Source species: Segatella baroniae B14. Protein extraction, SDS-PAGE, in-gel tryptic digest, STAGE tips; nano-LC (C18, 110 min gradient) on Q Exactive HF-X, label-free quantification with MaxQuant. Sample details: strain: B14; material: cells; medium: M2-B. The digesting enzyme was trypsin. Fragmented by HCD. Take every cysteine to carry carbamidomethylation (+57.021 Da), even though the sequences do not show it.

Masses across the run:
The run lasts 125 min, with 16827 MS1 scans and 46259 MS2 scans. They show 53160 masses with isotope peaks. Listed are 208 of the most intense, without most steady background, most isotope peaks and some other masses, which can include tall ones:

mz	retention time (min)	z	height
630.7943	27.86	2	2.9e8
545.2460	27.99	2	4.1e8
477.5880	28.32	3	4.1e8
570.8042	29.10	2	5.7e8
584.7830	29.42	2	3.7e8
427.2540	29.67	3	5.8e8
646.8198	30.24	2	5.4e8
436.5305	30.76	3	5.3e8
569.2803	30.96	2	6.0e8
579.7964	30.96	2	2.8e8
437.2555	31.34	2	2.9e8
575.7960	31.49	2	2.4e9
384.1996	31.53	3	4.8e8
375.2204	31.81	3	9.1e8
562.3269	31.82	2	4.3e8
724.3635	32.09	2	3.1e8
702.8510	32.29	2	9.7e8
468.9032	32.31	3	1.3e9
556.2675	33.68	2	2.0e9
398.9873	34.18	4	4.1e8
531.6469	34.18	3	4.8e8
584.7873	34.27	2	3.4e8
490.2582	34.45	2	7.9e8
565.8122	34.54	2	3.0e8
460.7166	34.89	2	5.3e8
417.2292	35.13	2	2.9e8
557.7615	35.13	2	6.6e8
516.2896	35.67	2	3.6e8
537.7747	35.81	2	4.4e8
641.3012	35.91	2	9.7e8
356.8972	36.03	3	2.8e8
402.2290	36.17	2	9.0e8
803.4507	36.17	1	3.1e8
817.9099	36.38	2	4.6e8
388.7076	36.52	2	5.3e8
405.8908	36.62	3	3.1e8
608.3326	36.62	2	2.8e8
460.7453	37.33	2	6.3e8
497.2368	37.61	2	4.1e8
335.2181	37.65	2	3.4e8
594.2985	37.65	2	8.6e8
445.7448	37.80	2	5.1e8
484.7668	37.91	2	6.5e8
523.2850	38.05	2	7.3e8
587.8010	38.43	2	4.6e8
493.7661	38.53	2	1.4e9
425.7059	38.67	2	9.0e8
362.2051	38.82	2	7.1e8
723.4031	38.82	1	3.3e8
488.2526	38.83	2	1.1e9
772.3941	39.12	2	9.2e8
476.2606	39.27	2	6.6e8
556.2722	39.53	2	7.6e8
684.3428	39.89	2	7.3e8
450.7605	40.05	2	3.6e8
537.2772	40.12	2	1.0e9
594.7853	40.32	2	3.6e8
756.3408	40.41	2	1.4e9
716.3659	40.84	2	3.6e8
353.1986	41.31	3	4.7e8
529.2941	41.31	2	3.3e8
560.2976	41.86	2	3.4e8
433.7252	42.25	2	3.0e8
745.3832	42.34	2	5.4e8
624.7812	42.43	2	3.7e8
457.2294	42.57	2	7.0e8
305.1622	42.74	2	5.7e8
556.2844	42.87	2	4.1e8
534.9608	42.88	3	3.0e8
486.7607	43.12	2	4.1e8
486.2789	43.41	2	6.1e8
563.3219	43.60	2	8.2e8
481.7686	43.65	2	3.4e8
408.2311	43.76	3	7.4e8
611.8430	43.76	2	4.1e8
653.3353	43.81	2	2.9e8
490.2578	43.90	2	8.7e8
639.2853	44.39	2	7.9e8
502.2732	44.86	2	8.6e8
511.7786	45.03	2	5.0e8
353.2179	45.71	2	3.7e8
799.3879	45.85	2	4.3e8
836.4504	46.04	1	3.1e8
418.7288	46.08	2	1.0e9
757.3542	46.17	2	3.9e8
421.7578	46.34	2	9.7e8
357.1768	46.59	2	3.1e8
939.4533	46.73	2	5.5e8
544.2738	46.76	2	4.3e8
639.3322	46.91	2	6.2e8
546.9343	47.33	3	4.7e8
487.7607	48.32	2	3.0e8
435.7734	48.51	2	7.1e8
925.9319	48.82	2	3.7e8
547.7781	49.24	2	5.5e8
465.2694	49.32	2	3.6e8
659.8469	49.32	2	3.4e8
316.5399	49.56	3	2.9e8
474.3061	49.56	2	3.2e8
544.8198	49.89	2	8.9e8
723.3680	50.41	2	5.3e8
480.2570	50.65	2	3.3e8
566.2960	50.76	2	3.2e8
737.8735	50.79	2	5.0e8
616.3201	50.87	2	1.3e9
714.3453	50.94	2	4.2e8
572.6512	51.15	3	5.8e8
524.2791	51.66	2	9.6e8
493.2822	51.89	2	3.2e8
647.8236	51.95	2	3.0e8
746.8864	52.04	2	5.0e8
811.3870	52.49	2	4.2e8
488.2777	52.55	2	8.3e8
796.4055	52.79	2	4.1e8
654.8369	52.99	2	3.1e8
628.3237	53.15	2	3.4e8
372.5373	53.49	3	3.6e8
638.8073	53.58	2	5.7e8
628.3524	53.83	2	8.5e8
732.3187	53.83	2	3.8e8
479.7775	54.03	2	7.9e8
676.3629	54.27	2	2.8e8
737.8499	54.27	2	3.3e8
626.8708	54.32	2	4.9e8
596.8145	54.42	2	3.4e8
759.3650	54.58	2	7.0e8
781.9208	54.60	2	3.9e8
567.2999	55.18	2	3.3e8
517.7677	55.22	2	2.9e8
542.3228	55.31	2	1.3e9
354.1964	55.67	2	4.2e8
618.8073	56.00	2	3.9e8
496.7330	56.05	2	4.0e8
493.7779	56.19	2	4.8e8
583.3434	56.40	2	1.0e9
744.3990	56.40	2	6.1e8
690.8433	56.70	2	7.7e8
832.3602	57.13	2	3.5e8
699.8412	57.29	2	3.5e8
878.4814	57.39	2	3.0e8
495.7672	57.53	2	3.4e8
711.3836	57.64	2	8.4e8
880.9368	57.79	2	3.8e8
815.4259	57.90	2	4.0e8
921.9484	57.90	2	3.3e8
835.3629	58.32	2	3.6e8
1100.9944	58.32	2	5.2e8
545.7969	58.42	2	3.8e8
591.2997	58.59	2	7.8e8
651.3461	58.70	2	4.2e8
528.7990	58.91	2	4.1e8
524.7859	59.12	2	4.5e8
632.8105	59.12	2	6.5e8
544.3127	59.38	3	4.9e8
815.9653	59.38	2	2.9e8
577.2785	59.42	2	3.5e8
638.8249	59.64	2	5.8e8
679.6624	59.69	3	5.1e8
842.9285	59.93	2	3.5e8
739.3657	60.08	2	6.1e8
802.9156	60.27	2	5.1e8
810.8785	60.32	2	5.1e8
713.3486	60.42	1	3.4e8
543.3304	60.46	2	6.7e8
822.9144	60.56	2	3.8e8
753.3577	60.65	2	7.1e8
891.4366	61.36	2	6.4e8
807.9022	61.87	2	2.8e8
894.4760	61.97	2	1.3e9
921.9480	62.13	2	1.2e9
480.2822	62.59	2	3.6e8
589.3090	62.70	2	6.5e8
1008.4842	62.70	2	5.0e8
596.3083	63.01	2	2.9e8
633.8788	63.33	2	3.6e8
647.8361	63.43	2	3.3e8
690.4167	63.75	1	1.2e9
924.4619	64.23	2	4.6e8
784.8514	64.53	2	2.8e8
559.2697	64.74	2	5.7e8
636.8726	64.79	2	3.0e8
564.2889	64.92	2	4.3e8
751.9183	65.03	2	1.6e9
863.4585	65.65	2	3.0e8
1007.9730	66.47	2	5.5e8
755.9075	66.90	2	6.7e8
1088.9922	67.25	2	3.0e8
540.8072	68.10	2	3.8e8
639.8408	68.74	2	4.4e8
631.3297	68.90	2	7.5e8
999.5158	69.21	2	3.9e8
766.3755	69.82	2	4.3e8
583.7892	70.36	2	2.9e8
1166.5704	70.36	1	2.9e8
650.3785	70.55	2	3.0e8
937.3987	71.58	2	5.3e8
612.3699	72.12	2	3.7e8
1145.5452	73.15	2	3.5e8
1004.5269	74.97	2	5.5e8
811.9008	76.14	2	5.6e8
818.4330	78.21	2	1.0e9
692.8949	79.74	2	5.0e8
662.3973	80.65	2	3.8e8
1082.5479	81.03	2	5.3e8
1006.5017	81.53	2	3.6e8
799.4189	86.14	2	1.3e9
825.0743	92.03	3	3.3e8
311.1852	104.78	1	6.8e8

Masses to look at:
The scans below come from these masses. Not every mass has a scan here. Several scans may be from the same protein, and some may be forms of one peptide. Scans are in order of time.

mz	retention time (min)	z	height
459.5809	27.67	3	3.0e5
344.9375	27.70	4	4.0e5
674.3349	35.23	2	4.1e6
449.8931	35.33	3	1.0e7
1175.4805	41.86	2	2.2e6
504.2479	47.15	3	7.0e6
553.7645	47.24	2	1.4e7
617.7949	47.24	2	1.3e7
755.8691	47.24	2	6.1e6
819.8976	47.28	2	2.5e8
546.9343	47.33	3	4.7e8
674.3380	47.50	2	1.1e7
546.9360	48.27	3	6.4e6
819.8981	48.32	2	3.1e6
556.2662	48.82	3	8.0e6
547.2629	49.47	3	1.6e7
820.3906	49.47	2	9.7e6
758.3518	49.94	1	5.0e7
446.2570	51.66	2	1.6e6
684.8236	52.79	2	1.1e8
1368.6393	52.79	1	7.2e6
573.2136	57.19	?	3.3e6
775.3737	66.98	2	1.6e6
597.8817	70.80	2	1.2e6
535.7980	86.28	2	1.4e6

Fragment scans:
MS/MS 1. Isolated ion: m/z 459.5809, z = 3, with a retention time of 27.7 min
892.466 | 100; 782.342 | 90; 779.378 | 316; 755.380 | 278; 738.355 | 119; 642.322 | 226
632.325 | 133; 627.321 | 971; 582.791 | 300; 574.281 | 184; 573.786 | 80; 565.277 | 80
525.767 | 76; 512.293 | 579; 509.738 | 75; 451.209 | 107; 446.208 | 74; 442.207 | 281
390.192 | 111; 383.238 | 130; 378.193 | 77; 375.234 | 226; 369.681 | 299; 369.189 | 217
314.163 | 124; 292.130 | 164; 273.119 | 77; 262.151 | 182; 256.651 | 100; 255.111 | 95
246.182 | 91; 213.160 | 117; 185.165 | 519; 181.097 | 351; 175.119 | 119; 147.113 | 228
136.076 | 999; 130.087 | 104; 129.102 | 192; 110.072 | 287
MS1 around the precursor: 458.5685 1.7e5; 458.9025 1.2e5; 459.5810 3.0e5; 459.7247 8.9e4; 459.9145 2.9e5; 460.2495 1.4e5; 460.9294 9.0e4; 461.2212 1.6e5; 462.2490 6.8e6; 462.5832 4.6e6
Likeliest peptide: IVNGTLHSGDHVK
Confidence: near certain
Marked peaks: 110.072 H immonium | 129.102 y1-H2O | 130.087 y1-NH3 | 147.113 y1 | 185.165 a2 | 213.160 b2 | 246.182 y2 | 255.111 internal-NGT-H2O | 273.119 internal-NGT | 383.238 y3 | 390.192 y7 2+ | 525.767 y10 2+ | 573.786 y11-H2O 2+ | 574.281 y11-NH3 2+ | 582.791 y11 2+ | 632.325 y12 2+ | 642.322 y6 | 779.378 y7 | 892.466 y8

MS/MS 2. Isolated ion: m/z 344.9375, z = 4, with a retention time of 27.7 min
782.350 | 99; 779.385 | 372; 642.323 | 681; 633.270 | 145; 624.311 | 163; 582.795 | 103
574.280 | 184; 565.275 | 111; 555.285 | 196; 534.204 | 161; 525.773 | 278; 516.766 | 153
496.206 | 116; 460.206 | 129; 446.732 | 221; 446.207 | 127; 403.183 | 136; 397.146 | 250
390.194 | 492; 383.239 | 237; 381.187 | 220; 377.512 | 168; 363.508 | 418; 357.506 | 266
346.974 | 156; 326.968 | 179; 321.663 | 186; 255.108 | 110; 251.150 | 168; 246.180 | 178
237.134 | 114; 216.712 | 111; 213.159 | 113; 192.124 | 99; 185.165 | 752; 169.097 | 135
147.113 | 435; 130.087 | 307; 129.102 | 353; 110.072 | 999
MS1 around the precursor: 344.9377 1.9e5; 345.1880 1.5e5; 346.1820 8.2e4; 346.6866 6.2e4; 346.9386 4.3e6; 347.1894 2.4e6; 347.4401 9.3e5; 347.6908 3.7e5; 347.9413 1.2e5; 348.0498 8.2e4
The same neutral mass as scan 1, at another charge and at about the same time. The peaks in common include scan 1's y1, y2, y3, y6, y7, y7 2+, y10 2+ and y11 2+.
Likeliest peptide: IVNGTLHSGDHVK
Confidence: near certain
Marked peaks: 110.072 H immonium | 129.102 y1-H2O | 130.087 y1-NH3 | 147.113 y1 | 185.165 a2 | 192.124 y3 2+ | 213.159 b2 | 237.134 internal-HV | 246.180 y2 | 251.150 internal-LH | 321.663 y6 2+ | 381.187 y7-H2O 2+ | 383.239 y3 | 390.194 y7 2+ | 397.146 internal-HSGD | 446.732 y8 2+ | 516.766 y10-H2O 2+ | 525.773 y10 2+ | 555.285 y5 | 574.280 y11-NH3 2+ | 582.795 y11 2+ | 624.311 y6-H2O | 642.323 y6 | 779.385 y7

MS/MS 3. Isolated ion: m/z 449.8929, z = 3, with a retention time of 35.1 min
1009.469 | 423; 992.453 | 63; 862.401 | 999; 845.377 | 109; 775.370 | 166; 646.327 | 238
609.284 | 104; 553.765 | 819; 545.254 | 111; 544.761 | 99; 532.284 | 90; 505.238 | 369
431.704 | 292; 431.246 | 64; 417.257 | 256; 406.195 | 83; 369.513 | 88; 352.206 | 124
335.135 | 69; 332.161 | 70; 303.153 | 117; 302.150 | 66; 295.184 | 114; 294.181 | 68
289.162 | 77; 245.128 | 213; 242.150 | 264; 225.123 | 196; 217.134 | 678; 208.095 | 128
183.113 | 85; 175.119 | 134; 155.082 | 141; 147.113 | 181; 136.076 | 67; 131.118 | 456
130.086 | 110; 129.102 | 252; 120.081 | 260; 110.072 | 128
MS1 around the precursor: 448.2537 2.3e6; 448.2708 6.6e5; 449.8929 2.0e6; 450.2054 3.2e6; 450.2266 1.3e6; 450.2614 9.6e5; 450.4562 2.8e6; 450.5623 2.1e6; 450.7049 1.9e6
Likeliest peptide: IQPFSENDKNR
Confidence: near certain
Marked peaks: 120.081 F immonium | 175.119 y1 | 217.134 internal-PF-CO | 225.123 b2-NH3 | 242.150 b2 | 245.128 internal-PF | 289.162 y2 | 332.161 internal-PFS | 369.513 y9 3+ | 417.257 y3 | 431.704 y7 2+ | 505.238 y8 2+ | 532.284 y4 | 544.761 y9-H2O 2+ | 545.254 y9-NH3 2+ | 553.765 y9 2+ | 609.284 y10-NH3 2+ | 646.327 y5 | 775.370 y6 | 845.377 y7-NH3 | 862.401 y7 | 1009.469 y8

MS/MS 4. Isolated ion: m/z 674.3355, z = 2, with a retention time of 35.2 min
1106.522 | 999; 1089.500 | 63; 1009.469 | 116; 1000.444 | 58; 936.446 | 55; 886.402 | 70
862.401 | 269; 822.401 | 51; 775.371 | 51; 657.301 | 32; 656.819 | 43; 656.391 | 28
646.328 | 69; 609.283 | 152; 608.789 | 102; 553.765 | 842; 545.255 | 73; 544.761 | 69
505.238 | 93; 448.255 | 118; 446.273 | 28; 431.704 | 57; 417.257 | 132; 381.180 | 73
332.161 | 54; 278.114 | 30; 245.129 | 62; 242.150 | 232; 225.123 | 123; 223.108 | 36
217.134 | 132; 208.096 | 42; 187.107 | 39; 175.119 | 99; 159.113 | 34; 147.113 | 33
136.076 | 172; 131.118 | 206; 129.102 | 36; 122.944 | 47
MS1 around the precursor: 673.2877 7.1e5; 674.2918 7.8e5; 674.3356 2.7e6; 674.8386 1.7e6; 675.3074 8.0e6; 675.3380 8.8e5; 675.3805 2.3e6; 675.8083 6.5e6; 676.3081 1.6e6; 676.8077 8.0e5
Same neutral mass as scan 3, at another charge and at about the same time. The peaks in common include scan 3's y3, y5, y6, y7, y7 2+, y8, y8 2+ and y9 2+.
Likeliest peptide: IQPFSENDKNR
Confidence: near certain
Marked peaks: 175.119 y1 | 217.134 internal-PF-CO | 225.123 b2-NH3 | 242.150 b2 | 245.129 internal-PF | 332.161 internal-PFS | 417.257 y3 | 431.704 y7 2+ | 505.238 y8 2+ | 544.761 y9-H2O 2+ | 545.255 y9-NH3 2+ | 553.765 y9 2+ | 608.789 y10-H2O 2+ | 609.283 y10-NH3 2+ | 646.328 y5 | 775.371 y6 | 862.401 y7 | 1009.469 y8 | 1089.500 y9-NH3 | 1106.522 y9

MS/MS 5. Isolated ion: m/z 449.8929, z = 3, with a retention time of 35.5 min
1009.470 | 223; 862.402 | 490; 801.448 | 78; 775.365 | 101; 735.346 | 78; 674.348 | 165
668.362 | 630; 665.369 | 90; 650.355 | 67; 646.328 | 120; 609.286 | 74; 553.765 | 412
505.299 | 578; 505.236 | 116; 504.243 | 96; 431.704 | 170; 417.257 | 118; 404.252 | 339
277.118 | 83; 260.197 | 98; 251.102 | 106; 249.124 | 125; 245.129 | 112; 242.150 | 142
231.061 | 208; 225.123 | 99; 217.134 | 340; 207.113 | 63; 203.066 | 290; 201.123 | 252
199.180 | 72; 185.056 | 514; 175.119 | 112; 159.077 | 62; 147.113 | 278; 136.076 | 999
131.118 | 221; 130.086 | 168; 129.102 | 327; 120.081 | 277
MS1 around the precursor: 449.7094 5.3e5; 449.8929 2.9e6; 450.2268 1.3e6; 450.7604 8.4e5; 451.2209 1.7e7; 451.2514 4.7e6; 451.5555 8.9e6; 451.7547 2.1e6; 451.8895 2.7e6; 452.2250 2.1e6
The same precursor as scan 3 and at about the same time. The peaks in common include scan 3's y3, y5, y6, y7, y7 2+, y8, y8 2+ and y9 2+.
Likeliest peptide: IQPFSENDKNR
Confidence: near certain
Marked peaks: 120.081 F immonium | 175.119 y1 | 225.123 b2-NH3 | 242.150 b2 | 417.257 y3 | 431.704 y7 2+ | 505.236 y8 2+ | 553.765 y9 2+ | 609.286 y10-NH3 2+ | 646.328 y5 | 775.365 y6 | 862.402 y7 | 1009.470 y8

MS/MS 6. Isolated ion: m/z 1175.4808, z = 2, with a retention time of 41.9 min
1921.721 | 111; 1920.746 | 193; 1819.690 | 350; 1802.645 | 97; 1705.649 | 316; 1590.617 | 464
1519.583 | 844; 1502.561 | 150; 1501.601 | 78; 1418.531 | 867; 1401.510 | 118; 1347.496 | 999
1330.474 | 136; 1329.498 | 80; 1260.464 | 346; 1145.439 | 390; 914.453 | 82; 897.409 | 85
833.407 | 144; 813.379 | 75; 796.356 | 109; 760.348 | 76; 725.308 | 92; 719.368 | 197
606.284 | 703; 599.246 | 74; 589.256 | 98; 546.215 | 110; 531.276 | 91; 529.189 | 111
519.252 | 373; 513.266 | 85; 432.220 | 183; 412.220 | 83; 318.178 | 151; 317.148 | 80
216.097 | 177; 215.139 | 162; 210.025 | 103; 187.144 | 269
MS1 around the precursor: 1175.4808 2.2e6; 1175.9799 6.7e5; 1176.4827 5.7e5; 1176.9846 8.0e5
Likeliest peptide: not identified

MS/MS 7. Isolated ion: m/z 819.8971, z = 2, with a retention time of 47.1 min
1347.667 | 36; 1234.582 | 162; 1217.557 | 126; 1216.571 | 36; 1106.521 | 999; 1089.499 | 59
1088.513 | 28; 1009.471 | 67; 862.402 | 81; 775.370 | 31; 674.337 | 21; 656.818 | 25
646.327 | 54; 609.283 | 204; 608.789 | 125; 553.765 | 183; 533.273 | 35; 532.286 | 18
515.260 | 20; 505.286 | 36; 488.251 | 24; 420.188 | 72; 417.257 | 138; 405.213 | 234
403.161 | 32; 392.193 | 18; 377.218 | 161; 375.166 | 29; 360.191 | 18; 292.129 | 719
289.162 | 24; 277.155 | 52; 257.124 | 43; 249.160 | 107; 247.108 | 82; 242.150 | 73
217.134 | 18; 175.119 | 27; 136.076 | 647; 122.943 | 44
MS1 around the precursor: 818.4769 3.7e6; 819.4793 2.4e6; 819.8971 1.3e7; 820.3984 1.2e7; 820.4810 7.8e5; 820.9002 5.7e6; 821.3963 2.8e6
Relative to scan 3, the neutral mass is about 291.12 Da heavier. The peaks in common include that scan's y2, y3, y4, y5, y6, y7, y8 and y9 2+. Moved by the same mass: that scan's b2 to 533.273 (b5 here).
Likeliest peptide: GAYIQPFSENDKNR
Confidence: near certain
Marked peaks: 136.076 Y immonium | 175.119 y1 | 242.150 internal-IQ | 249.160 internal-YI-CO | 277.155 internal-YI | 289.162 y2 | 292.129 b3 | 377.218 a4 | 405.213 b4 | 417.257 y3 | 515.260 b5-H2O | 532.286 y4 | 533.273 b5 | 553.765 y9 2+ | 608.789 y10-H2O 2+ | 609.283 y10-NH3 2+ | 646.327 y5 | 674.337 y11 2+ | 775.370 y6 | 862.402 y7 | 1009.471 y8 | 1088.513 y9-H2O | 1089.499 b10-H2O | 1106.521 y9 | 1216.571 y10-H2O | 1217.557 y10-NH3 | 1234.582 y10 | 1347.667 y11

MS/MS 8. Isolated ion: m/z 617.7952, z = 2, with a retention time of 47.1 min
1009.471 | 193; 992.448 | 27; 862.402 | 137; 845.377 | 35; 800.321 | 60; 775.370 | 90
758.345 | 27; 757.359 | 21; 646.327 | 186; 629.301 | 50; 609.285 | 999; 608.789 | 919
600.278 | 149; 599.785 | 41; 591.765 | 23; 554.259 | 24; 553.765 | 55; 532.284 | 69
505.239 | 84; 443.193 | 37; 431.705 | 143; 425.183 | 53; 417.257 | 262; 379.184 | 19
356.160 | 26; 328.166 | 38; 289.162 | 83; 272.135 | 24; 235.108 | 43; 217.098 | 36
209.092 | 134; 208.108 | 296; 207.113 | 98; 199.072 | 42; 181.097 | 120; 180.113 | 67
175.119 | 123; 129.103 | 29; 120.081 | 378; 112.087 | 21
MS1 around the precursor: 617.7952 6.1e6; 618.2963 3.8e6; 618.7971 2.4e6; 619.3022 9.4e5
Against scan 4, this peptide measures about 113.08 Da lighter. Recurring here: that scan's y3, y5, y6, y7, y7 2+, y8, y8 2+ and y9 2+.
Likeliest peptide: QPFSENDKNR
Confidence: near certain
Marked peaks: 112.087 R-NH3 immonium | 120.081 F immonium | 175.119 y1 | 207.113 internal-FS-CO | 208.108 b2-H2O | 209.092 b2-NH3 | 217.098 internal-FS-H2O | 235.108 internal-FS | 272.135 y2-NH3 | 289.162 y2 | 356.160 b3-NH3 | 379.184 y6-H2O 2+ | 417.257 y3 | 431.705 y7 2+ | 443.193 b4-NH3 | 505.239 y8 2+ | 532.284 y4 | 553.765 y9 2+ | 608.789 parent-H2O 2+ | 609.285 parent-NH3 2+ | 629.301 y5-NH3 | 646.327 y5 | 757.359 y6-H2O | 758.345 y6-NH3 | 775.370 y6 | 800.321 b7-H2O | 845.377 y7-NH3 | 862.402 y7 | 992.448 y8-NH3 | 1009.471 y8

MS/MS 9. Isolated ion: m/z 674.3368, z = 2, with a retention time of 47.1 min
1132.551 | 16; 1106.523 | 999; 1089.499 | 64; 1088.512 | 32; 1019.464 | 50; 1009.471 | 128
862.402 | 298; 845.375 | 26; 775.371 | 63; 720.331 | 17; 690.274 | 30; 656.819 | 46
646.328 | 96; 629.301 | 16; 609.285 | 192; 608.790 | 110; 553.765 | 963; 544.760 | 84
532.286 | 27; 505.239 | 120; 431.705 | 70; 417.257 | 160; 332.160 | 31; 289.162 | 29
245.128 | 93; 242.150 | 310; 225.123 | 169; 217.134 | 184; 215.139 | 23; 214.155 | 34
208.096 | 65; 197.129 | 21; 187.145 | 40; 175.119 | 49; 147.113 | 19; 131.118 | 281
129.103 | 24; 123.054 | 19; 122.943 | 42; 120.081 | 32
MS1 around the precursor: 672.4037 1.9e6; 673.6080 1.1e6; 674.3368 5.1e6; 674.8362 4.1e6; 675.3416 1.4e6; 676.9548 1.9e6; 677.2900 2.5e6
The same neutral mass as scan 3, in a different charge state, but 12 min later. Recurring here: that scan's y4, y5, y6, y7, y7 2+, y8, y8 2+ and y9 2+.
Likeliest peptide: IQPFSENDKNR
Confidence: near certain
Marked peaks: 120.081 F immonium | 175.119 y1 | 214.155 a2 | 217.134 internal-PF-CO | 225.123 b2-NH3 | 242.150 b2 | 245.128 internal-PF | 289.162 y2 | 332.160 internal-PFS | 417.257 y3 | 431.705 y7 2+ | 505.239 y8 2+ | 532.286 y4 | 544.760 y9-H2O 2+ | 553.765 y9 2+ | 608.790 y10-H2O 2+ | 609.285 y10-NH3 2+ | 629.301 y5-NH3 | 646.328 y5 | 690.274 internal-PFSEND | 775.371 y6 | 845.375 y7-NH3 | 862.402 y7 | 1009.471 y8 | 1088.512 y9-H2O | 1089.499 y9-NH3 | 1106.523 y9

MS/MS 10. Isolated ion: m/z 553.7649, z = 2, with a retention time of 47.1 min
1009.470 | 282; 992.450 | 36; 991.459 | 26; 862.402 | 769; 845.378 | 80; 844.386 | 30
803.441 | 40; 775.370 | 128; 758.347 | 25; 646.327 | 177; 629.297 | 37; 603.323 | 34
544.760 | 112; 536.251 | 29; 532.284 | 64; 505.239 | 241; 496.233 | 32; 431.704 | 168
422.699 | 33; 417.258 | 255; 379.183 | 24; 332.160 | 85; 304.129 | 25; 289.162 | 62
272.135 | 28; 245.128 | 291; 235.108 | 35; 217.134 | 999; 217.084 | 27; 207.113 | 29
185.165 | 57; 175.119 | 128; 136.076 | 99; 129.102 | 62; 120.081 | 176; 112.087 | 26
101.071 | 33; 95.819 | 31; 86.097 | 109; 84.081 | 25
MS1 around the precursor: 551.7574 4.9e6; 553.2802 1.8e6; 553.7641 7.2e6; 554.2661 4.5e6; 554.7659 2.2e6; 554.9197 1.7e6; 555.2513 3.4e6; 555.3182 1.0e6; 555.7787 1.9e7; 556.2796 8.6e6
Relative to scan 8, this peptide measures about 128.06 Da lighter. The two peak together, so the shorter may have broken off the longer in the ion source. Shared peaks include scan 8's y3, y4, y5, y6, y7, y7 2+, y8 and y8 2+.
Likeliest peptide: PFSENDKNR
Confidence: near certain
Marked peaks: 84.081 K-NH3 immonium | 112.087 R-NH3 immonium | 120.081 F immonium | 175.119 y1 | 207.113 internal-FS-CO | 217.084 internal-SE | 217.134 a2 | 235.108 internal-FS | 245.128 b2 | 272.135 y2-NH3 | 289.162 y2 | 332.160 b3 | 379.183 y6-H2O 2+ | 417.258 y3 | 422.699 y7-H2O 2+ | 431.704 y7 2+ | 496.233 y8-H2O 2+ | 505.239 y8 2+ | 532.284 y4 | 544.760 parent-H2O 2+ | 629.297 y5-NH3 | 646.327 y5 | 758.347 y6-NH3 | 775.370 y6 | 844.386 y7-H2O | 845.378 y7-NH3 | 862.402 y7 | 991.459 y8-H2O | 992.450 y8-NH3 | 1009.470 y8

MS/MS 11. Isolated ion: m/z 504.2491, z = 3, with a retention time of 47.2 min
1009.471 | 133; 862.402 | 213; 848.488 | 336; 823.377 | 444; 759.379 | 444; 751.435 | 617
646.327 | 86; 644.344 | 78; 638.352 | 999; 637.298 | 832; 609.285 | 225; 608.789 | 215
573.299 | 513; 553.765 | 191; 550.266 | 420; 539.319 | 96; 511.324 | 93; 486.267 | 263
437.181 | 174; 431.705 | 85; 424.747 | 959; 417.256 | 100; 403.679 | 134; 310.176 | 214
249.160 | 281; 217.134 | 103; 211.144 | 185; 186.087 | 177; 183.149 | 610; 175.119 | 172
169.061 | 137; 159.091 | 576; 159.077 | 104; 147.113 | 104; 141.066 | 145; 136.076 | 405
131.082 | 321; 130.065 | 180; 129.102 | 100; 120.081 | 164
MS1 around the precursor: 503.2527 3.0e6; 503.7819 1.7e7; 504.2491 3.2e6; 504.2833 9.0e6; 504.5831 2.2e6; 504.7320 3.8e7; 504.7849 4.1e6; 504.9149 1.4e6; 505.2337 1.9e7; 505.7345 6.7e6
Compared with scan 7, this peptide measures about 128.05 Da lighter. Recurring here: that scan's y1, y3, y5, y7, y8 and y9 2+.
Likeliest peptide: YIQPFSENDKNR
Confidence: near certain
Marked peaks: 120.081 F immonium | 136.076 Y immonium | 175.119 y1 | 249.160 a2 | 417.256 y3 | 431.705 y7 2+ | 553.765 y9 2+ | 608.789 y10-H2O 2+ | 609.285 y10-NH3 2+ | 646.327 y5 | 862.402 y7 | 1009.471 y8

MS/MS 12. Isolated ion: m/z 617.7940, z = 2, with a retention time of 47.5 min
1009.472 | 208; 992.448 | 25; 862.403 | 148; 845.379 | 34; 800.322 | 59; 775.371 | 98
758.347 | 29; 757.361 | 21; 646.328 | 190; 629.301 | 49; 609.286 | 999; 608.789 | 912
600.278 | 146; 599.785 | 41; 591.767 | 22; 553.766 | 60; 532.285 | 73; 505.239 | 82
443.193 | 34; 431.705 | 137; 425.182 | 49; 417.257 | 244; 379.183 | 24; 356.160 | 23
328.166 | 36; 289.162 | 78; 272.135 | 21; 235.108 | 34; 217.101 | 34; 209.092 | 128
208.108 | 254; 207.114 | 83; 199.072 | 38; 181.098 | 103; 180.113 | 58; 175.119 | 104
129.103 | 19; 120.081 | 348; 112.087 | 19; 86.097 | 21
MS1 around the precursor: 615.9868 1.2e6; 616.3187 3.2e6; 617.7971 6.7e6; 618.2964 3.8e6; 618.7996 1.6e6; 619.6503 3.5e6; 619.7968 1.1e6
The same precursor as scan 8 and at about the same time. Shared peaks include that scan's y4, y5, y6, y7, y7 2+, y8, y8 2+ and y9 2+.
Likeliest peptide: QPFSENDKNR
Confidence: near certain
Marked peaks: 112.087 R-NH3 immonium | 120.081 F immonium | 175.119 y1 | 207.114 internal-FS-CO | 208.108 b2-H2O | 209.092 b2-NH3 | 235.108 internal-FS | 272.135 y2-NH3 | 289.162 y2 | 356.160 b3-NH3 | 379.183 y6-H2O 2+ | 417.257 y3 | 431.705 y7 2+ | 443.193 b4-NH3 | 505.239 y8 2+ | 532.285 y4 | 553.766 y9 2+ | 608.789 parent-H2O 2+ | 609.286 parent-NH3 2+ | 629.301 y5-NH3 | 646.328 y5 | 757.361 y6-H2O | 758.347 y6-NH3 | 775.371 y6 | 800.322 b7-H2O | 845.379 y7-NH3 | 862.403 y7 | 992.448 y8-NH3 | 1009.472 y8

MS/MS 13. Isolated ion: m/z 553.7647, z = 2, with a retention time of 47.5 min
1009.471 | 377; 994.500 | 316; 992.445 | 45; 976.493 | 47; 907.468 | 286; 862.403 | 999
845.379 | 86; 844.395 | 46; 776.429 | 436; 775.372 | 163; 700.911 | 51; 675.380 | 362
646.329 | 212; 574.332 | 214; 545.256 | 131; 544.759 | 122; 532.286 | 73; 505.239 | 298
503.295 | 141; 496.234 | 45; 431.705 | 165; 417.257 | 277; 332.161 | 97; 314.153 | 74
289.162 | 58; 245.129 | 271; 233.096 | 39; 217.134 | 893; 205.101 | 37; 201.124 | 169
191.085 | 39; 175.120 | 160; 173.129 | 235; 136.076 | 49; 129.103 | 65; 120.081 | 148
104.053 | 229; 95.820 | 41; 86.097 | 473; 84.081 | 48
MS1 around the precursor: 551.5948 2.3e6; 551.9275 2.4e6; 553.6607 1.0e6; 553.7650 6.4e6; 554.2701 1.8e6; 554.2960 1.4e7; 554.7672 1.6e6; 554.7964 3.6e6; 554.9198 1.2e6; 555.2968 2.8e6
Same precursor as scan 10 and at about the same time. Recurring here: that scan's y3, y4, y5, y6, y7, y7 2+, y8 and y8 2+.
Likeliest peptide: PFSENDKNR
Confidence: near certain
Marked peaks: 84.081 K-NH3 immonium | 120.081 F immonium | 175.120 y1 | 217.134 a2 | 245.129 b2 | 289.162 y2 | 314.153 b3-H2O | 332.161 b3 | 417.257 y3 | 431.705 y7 2+ | 496.234 y8-H2O 2+ | 505.239 y8 2+ | 532.286 y4 | 544.759 parent-H2O 2+ | 545.256 parent-NH3 2+ | 646.329 y5 | 775.372 y6 | 844.395 y7-H2O | 845.379 y7-NH3 | 862.403 y7 | 992.445 y8-NH3 | 1009.471 y8

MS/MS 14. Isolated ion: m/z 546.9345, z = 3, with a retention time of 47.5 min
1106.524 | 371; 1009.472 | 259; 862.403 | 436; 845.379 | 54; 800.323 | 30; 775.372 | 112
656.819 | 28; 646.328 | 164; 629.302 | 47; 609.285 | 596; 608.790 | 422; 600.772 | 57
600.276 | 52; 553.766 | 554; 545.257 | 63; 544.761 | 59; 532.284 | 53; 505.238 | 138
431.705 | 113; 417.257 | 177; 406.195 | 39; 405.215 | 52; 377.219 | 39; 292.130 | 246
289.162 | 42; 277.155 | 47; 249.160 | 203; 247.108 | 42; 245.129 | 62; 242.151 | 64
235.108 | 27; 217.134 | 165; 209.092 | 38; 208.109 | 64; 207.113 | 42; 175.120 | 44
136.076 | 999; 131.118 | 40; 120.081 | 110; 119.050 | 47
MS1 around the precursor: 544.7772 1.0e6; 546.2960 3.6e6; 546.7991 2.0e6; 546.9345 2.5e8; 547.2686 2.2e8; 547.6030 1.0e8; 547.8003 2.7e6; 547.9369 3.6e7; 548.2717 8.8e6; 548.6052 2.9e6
The same neutral mass as scan 7, in a different charge state and at about the same time. Shared peaks include scan 7's y3, y4, y5, y6, y7, y8, y9 and y9 2+.
Likeliest peptide: GAYIQPFSENDKNR
Confidence: near certain
Marked peaks: 120.081 F immonium | 136.076 Y immonium | 175.120 y1 | 207.113 internal-AY-CO | 217.134 internal-PF-CO | 235.108 internal-AY | 242.151 internal-IQ | 245.129 internal-PF | 249.160 internal-YI-CO | 277.155 internal-YI | 289.162 y2 | 292.130 b3 | 377.219 a4 | 405.215 b4 | 417.257 y3 | 431.705 y7 2+ | 505.238 y8 2+ | 532.284 y4 | 544.761 y9-H2O 2+ | 545.257 y9-NH3 2+ | 553.766 y9 2+ | 608.790 y10-H2O 2+ | 609.285 y10-NH3 2+ | 629.302 y5-NH3 | 646.328 y5 | 775.372 y6 | 845.379 y7-NH3 | 862.403 y7 | 1009.472 y8 | 1106.524 y9

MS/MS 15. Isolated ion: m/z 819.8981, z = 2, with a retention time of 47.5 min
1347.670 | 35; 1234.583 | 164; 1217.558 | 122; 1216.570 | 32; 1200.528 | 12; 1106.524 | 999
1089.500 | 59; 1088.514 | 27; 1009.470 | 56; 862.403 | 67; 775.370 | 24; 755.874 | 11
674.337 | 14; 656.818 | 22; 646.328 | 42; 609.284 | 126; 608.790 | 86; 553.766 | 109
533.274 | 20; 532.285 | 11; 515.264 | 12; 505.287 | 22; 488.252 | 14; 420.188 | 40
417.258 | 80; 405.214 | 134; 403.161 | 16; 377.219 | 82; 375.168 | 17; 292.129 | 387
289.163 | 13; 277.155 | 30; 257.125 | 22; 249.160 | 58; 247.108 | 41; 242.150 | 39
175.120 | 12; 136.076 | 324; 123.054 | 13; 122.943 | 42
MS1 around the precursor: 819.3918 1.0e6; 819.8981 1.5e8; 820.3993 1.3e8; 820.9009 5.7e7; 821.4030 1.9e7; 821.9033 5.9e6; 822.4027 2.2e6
Same neutral mass as scan 14, at another charge and at about the same time. Shared peaks include that scan's y3, y4, y5, y6, y7, y8, y9 and y9 2+.
Likeliest peptide: GAYIQPFSENDKNR
Confidence: near certain
Marked peaks: 136.076 Y immonium | 175.120 y1 | 242.150 internal-IQ | 249.160 internal-YI-CO | 277.155 internal-YI | 289.163 y2 | 292.129 b3 | 377.219 a4 | 405.214 b4 | 417.258 y3 | 515.264 b5-H2O | 532.285 y4 | 533.274 b5 | 553.766 y9 2+ | 608.790 y10-H2O 2+ | 609.284 y10-NH3 2+ | 646.328 y5 | 674.337 y11 2+ | 755.874 y12 2+ | 775.370 y6 | 862.403 y7 | 1009.470 y8 | 1088.514 y9-H2O | 1089.500 b10-H2O | 1106.524 y9 | 1216.570 y10-H2O | 1217.558 y10-NH3 | 1234.583 y10 | 1347.670 y11

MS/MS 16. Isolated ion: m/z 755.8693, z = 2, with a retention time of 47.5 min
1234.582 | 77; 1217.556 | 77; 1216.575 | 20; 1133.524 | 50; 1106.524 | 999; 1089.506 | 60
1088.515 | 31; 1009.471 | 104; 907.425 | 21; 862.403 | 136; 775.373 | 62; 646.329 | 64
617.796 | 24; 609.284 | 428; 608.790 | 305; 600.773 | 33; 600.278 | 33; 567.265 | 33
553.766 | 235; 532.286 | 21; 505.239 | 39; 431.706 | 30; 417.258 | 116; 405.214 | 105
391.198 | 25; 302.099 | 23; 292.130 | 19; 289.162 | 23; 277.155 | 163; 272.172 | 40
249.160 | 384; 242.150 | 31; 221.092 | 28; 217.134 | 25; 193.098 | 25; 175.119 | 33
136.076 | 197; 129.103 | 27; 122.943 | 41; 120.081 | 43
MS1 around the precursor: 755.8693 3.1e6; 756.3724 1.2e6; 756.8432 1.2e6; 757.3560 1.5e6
Same neutral mass as scan 11, in a different charge state and at about the same time. Recurring here: that scan's y1, y3, y5, y7, y7 2+, y8 and y9 2+.
Likeliest peptide: YIQPFSENDKNR
Confidence: near certain
Marked peaks: 120.081 F immonium | 136.076 Y immonium | 175.119 y1 | 242.150 internal-IQ | 249.160 a2 | 277.155 b2 | 289.162 y2 | 405.214 b3 | 417.258 y3 | 431.706 y7 2+ | 505.239 y8 2+ | 532.286 y4 | 553.766 y9 2+ | 608.790 y10-H2O 2+ | 609.284 y10-NH3 2+ | 617.796 y10 2+ | 646.329 y5 | 775.373 y6 | 862.403 y7 | 1009.471 y8 | 1088.515 y9-H2O | 1089.506 y9-NH3 | 1106.524 y9 | 1216.575 y10-H2O | 1217.556 y10-NH3 | 1234.582 y10

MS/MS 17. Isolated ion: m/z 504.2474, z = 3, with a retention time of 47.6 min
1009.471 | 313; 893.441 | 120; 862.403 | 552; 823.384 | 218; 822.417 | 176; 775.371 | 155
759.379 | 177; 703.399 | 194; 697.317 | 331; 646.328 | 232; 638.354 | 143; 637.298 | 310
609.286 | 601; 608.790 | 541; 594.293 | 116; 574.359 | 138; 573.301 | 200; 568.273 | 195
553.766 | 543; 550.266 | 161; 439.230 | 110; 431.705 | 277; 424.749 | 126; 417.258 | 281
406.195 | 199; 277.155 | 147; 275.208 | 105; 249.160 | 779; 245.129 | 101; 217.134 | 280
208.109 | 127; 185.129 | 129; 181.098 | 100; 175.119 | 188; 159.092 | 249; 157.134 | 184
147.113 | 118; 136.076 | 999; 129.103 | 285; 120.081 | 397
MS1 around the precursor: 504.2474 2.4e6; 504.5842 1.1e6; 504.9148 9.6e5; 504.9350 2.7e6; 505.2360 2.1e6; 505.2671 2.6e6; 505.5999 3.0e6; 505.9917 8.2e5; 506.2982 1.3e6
Same neutral mass as scan 16, at another charge and at about the same time. Recurring here: that scan's y1, y3, y5, y6, y7, y7 2+, y8 and y9 2+.
Likeliest peptide: YIQPFSENDKNR
Confidence: near certain
Marked peaks: 120.081 F immonium | 136.076 Y immonium | 175.119 y1 | 217.134 internal-PF-CO | 245.129 internal-PF | 249.160 a2 | 277.155 b2 | 417.258 y3 | 431.705 y7 2+ | 553.766 y9 2+ | 608.790 y10-H2O 2+ | 609.286 y10-NH3 2+ | 646.328 y5 | 775.371 y6 | 862.403 y7 | 1009.471 y8

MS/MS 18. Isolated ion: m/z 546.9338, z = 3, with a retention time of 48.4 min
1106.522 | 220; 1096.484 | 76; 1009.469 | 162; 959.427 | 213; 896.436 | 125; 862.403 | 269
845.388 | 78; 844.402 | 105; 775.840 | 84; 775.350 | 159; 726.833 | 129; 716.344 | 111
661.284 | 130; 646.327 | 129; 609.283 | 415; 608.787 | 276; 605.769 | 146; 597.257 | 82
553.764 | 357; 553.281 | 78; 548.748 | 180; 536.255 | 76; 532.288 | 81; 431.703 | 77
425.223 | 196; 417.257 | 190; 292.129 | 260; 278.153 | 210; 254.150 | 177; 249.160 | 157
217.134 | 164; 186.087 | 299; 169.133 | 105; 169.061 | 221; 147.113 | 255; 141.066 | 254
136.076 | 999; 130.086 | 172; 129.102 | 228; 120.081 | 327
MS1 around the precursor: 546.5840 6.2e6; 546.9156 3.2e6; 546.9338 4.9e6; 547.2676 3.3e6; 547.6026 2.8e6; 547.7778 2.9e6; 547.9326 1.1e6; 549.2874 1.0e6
The same neutral mass as scan 7, at another charge. Recurring here: that scan's b3, y3, y4, y5, y7, y8, y9 and y9 2+.
Likeliest peptide: GAYIQPFSENDKNR
Confidence: near certain
Marked peaks: 120.081 F immonium | 136.076 Y immonium | 292.129 b3 | 417.257 y3 | 431.703 y7 2+ | 532.288 y4 | 553.764 y9 2+ | 608.787 y10-H2O 2+ | 609.283 y10-NH3 2+ | 646.327 y5 | 862.403 y7 | 1009.469 y8 | 1106.522 y9
Looks chimeric with: ANLENHDQYQFMK/3 at m/z 546.58, with 147.113 y1 | 186.087 b2 | 278.153 y2 | 425.223 y3 | 553.281 y4 | 716.344 y5 | 844.402 y6 | 959.427 y7 | 1096.484 y8

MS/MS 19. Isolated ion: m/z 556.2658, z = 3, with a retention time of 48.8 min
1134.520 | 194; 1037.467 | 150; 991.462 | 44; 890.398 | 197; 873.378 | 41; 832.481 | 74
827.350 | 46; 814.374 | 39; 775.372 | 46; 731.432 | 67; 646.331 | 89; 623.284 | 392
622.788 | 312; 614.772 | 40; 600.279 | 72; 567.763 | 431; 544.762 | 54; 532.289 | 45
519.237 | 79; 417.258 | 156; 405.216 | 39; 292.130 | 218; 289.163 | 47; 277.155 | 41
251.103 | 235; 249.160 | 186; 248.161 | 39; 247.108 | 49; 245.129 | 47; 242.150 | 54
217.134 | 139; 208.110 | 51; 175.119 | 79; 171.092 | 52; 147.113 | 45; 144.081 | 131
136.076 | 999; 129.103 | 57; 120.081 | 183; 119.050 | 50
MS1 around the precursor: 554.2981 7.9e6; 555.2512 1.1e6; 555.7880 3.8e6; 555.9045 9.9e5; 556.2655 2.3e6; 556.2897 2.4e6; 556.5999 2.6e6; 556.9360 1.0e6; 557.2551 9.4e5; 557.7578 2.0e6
Compared with scan 14, the neutral mass is about 27.99 Da heavier. The peaks in common include scan 14's b3, b4, y1, y2, y3, y4, y5 and y6. Shifted by that mass, divided by the ion's charge: scan 14's y7 to 890.398, y8 to 1037.467, y8 2+ to 519.237, y9 to 1134.520, y9 2+ to 567.763.
Likeliest peptide: GAYIQPFS[+27.9949]ENDKNR
Confidence: very likely
Marked peaks: 120.081 F immonium | 136.076 Y immonium | 175.119 y1 | 217.134 internal-PF-CO | 242.150 internal-IQ | 245.129 internal-PF | 249.160 internal-YI-CO | 277.155 internal-YI | 289.163 y2 | 292.130 b3 | 405.216 b4 | 417.258 y3 | 519.237 y8 2+ | 532.289 y4 | 567.763 y9 2+ | 622.788 y10-H2O 2+ | 623.284 y10-NH3 2+ | 646.331 y5 | 775.372 y6 | 873.378 y7-NH3 | 890.398 y7 | 1037.467 y8 | 1134.520 y9

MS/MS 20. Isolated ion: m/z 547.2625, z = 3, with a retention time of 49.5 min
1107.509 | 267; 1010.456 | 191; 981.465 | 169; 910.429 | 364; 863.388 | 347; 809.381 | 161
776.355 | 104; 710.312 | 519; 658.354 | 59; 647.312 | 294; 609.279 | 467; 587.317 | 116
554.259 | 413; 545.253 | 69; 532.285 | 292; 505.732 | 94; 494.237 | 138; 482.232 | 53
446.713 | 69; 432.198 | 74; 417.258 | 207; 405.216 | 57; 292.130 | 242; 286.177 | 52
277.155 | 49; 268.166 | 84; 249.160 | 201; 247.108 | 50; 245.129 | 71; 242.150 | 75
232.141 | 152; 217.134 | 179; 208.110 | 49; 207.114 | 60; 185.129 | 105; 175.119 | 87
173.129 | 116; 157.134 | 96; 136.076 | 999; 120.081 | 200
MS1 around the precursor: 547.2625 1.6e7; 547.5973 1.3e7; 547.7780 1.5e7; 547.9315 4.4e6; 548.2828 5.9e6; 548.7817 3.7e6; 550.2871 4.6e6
Compared with scan 14, this peptide measures about 0.98 Da heavier. Recurring here: that scan's b3, b4, y1, y3 and y4. Shifted by that mass, divided by the ion's charge: that scan's y5 to 647.312, y6 to 776.355, y7 to 863.388, y7 2+ to 432.198, y8 to 1010.456.
Likeliest peptide: GAYIQPFSEN[+0.9840]DKNR
Confidence: near certain
Marked peaks: 120.081 F immonium | 136.076 Y immonium | 175.119 y1 | 217.134 internal-PF-CO | 242.150 internal-IQ | 245.129 internal-PF | 249.160 internal-YI-CO | 277.155 internal-YI | 292.130 b3 | 405.216 b4 | 417.258 y3 | 432.198 y7 2+ | 505.732 y8 2+ | 532.285 y4 | 545.253 y9-H2O 2+ | 554.259 y9 2+ | 609.279 y10-H2O 2+ | 647.312 y5 | 776.355 y6 | 863.388 y7 | 1010.456 y8 | 1107.509 y9

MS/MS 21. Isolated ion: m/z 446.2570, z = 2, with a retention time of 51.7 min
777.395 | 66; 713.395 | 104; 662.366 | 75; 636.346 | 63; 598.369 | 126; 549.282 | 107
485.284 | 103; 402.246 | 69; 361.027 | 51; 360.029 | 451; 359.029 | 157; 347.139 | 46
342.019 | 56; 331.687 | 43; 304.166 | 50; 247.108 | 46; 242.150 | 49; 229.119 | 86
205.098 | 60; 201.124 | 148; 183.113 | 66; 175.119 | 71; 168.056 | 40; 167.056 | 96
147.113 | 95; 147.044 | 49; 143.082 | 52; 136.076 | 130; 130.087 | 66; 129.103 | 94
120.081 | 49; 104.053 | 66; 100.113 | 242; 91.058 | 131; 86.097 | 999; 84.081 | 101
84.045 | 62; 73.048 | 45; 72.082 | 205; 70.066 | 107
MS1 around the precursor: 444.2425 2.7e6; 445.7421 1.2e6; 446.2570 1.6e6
Likeliest peptide: AAIANYLR
Confidence: long shot
Marked peaks: 86.097 L/I immonium | 136.076 Y immonium | 143.082 b2 | 175.119 y1 | 636.346 y5
Looks chimeric with: LDIM[+15.9949]NLR/2 at m/z 445.74, with 229.119 b2 | 402.246 y3 | 549.282 y4 | 662.366 y5 | 777.395 y6

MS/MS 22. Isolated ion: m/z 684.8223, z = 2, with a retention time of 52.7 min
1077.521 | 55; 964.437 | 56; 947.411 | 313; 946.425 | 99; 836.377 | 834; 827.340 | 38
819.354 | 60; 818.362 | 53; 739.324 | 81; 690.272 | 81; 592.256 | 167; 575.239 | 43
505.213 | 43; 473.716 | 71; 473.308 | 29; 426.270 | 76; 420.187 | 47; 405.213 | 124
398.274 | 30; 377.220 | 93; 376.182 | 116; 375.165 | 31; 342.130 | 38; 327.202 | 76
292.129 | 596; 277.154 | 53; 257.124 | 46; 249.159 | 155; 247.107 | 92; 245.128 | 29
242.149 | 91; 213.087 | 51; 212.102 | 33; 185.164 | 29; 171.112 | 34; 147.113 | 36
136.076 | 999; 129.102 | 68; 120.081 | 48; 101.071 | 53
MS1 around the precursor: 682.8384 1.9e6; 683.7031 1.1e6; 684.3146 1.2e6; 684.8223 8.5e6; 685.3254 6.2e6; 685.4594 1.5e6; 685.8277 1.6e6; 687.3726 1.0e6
Against scan 18, the neutral mass is about 270.15 Da lighter. Shared peaks include scan 18's b3. Moved by the same mass: scan 18's y3 to 147.113 (y1 here), y5 to 376.182 (y3 here), y7 to 592.256 (y5 here), y8 to 739.324 (y6 here), y9 to 836.377 (y7 here).
Likeliest peptide: GAYIQPFSENDK
Confidence: near certain
Marked peaks: 101.071 a2 | 120.081 F immonium | 129.102 y1-H2O | 136.076 Y immonium | 147.113 y1 | 242.149 internal-IQ | 245.128 internal-PF | 249.159 internal-YI-CO | 277.154 internal-YI | 292.129 b3 | 376.182 y3 | 377.220 a4 | 405.213 b4 | 473.716 y8-H2O 2+ | 592.256 y5 | 690.272 internal-PFSEND | 739.324 y6 | 818.362 y7-H2O | 819.354 y7-NH3 | 836.377 y7 | 946.425 y8-H2O | 947.411 y8-NH3 | 964.437 y8 | 1077.521 y9

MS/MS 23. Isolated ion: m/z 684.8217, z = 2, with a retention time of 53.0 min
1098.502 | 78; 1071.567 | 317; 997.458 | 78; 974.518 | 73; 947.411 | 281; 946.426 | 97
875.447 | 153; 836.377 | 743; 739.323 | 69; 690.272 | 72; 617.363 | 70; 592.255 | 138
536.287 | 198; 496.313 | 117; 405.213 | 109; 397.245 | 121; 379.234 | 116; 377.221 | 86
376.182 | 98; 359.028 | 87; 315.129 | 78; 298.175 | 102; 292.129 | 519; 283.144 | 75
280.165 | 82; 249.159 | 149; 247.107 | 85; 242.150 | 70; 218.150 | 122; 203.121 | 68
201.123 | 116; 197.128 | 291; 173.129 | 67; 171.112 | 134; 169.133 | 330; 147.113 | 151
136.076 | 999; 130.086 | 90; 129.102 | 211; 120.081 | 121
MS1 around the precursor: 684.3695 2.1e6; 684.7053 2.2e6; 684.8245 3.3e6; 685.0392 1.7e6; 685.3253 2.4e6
Same precursor as scan 22 and at about the same time. Shared peaks include that scan's b3, b4, y1, y3, y5, y6 and y7.
Likeliest peptide: GAYIQPFSENDK
Confidence: near certain
Marked peaks: 120.081 F immonium | 129.102 y1-H2O | 130.086 y1-NH3 | 136.076 Y immonium | 147.113 y1 | 242.150 internal-IQ | 292.129 b3 | 376.182 y3 | 377.221 a4 | 405.213 b4 | 592.255 y5 | 690.272 internal-PFSEND | 739.323 y6 | 836.377 y7 | 946.426 y8-H2O | 947.411 y8-NH3
Looks chimeric with: VPVTVVAENAPVEEAKAEAK/3 at m/z 684.37, with 197.128 b2 | 218.150 y2 | 397.245 b4 | 496.313 b5 | 617.363 y6 | 875.447 y8 | 974.518 y9 | 1071.567 y10

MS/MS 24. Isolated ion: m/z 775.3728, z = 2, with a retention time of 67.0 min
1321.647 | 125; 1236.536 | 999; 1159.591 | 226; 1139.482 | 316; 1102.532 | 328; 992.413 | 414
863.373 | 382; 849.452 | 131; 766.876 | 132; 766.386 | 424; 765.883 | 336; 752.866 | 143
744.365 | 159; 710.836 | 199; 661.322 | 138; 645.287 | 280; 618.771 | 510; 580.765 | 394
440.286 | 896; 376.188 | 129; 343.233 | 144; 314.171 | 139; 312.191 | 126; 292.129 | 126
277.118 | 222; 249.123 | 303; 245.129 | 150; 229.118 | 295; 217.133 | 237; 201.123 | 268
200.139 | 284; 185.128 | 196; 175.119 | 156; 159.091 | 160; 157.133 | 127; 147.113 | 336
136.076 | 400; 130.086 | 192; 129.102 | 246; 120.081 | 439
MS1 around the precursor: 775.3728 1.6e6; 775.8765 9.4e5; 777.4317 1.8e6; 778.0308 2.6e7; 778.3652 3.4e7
Likeliest peptide: ISIPFESEDDLER
Confidence: near certain
Marked peaks: 120.081 F immonium | 175.119 y1 | 201.123 b2 | 618.771 y10 2+ | 863.373 y7 | 992.413 y8 | 1139.482 y9 | 1236.536 y10

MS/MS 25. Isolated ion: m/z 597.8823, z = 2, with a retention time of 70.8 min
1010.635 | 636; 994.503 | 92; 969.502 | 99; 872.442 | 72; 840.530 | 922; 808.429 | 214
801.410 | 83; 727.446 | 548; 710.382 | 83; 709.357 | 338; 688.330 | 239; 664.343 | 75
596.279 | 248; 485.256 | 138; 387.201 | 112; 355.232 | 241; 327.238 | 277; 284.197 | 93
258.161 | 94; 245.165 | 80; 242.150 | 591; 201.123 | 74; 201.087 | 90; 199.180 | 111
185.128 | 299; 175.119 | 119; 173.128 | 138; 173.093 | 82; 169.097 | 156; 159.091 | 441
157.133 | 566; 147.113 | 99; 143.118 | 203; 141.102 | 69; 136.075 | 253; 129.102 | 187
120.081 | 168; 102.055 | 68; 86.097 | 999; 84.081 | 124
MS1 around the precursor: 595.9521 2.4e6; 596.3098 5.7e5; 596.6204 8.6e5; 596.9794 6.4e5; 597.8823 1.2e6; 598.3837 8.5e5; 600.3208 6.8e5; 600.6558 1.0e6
Likeliest peptide: AIGIIQPITLR
Confidence: near certain
Marked peaks: 86.097 L/I immonium | 157.133 a2 | 175.119 y1 | 185.128 b2 | 242.150 b3 | 284.197 internal-IGI | 327.238 a4 | 355.232 b4 | 727.446 y6 | 840.530 y7 | 1010.635 y9

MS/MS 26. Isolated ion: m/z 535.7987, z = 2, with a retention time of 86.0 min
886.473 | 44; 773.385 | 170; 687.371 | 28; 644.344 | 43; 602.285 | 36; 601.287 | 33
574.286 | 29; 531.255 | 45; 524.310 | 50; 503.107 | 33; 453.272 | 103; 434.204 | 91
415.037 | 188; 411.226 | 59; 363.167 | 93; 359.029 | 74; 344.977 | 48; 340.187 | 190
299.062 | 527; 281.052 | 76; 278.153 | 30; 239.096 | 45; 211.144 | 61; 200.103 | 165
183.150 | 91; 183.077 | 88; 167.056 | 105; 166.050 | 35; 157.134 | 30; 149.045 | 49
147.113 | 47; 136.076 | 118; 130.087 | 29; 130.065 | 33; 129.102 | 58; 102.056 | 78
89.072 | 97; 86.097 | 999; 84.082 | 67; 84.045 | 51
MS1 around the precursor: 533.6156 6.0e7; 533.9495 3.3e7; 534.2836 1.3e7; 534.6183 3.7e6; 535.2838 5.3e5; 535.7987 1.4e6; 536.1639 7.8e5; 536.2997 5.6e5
Likeliest peptide: ATNFLTYIK
Confidence: toss-up
Marked peaks: 84.082 K-NH3 immonium | 86.097 L/I immonium | 129.102 y1-H2O | 130.087 y1-NH3 | 136.076 Y immonium | 147.113 y1 | 363.167 internal-TNF | 434.204 b4 | 524.310 y4

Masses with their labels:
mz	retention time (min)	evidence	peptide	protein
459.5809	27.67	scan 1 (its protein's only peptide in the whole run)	IVNGTLHSGDHVK	lepA (rests on one peptide)
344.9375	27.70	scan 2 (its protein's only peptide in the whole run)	IVNGTLHSGDHVK	lepA (rests on one peptide)
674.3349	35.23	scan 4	IQPFSENDKNR	Major outer membrane protein OmpA (D8DWD3)
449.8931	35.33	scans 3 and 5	IQPFSENDKNR	Major outer membrane protein OmpA (D8DWD3)
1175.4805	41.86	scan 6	unlabelled	-
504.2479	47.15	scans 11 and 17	YIQPFSENDKNR	Major outer membrane protein OmpA (D8DWD3)
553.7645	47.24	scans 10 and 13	PFSENDKNR	Major outer membrane protein OmpA (D8DWD3)
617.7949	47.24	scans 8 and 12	QPFSENDKNR	Major outer membrane protein OmpA (D8DWD3)
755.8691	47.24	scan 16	YIQPFSENDKNR	Major outer membrane protein OmpA (D8DWD3)
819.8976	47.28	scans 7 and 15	GAYIQPFSENDKNR	Major outer membrane protein OmpA (D8DWD3)
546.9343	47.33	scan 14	GAYIQPFSENDKNR	Major outer membrane protein OmpA (D8DWD3)
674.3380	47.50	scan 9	IQPFSENDKNR	Major outer membrane protein OmpA (D8DWD3)
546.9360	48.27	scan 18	GAYIQPFSENDKNR	Major outer membrane protein OmpA (D8DWD3)
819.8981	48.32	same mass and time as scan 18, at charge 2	GAYIQPFSENDKNR	Major outer membrane protein OmpA (D8DWD3)
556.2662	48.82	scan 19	GAYIQPFS[+27.9949]ENDKNR	Major outer membrane protein OmpA (D8DWD3)
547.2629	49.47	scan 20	GAYIQPFSEN[+0.9840]DKNR	Major outer membrane protein OmpA (D8DWD3)
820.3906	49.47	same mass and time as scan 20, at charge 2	GAYIQPFSEN[+0.9840]DKNR	Major outer membrane protein OmpA (D8DWD3)
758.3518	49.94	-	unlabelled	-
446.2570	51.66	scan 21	AAIANYLR (only a guess)	spo0J, if the peptide is right
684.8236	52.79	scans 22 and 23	GAYIQPFSENDK	Major outer membrane protein OmpA (D8DWD3)
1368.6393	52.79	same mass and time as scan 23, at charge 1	GAYIQPFSENDK	Major outer membrane protein OmpA (D8DWD3)
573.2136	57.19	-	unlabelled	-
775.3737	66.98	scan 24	ISIPFESEDDLER	spo0J
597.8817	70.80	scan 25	AIGIIQPITLR	spo0J
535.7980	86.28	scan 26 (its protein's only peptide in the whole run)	ATNFLTYIK (only a guess)	Putative phosphoglycerate mutase family protein (D8DUV1), if the peptide is right (rests on one peptide)

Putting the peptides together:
- Scans 3, 4, 5, 7, 8, 9, 10, 11, 12, 13, 14, 15, 16, 17, 18, 19, 20, 22 and 23: 6 peptides of Major outer membrane protein OmpA (PBR_1963, D8DWD3, Segatella baroniae). These scans cover residues 353-366 of its 373 residues.
- Scans 24 and 25: 2 peptides of SpoOJ protein (spo0J, D8DT58, Segatella baroniae). These scans cover residues 70-80 and 280-292 of its 303 residues. Scan 21 may belong here too.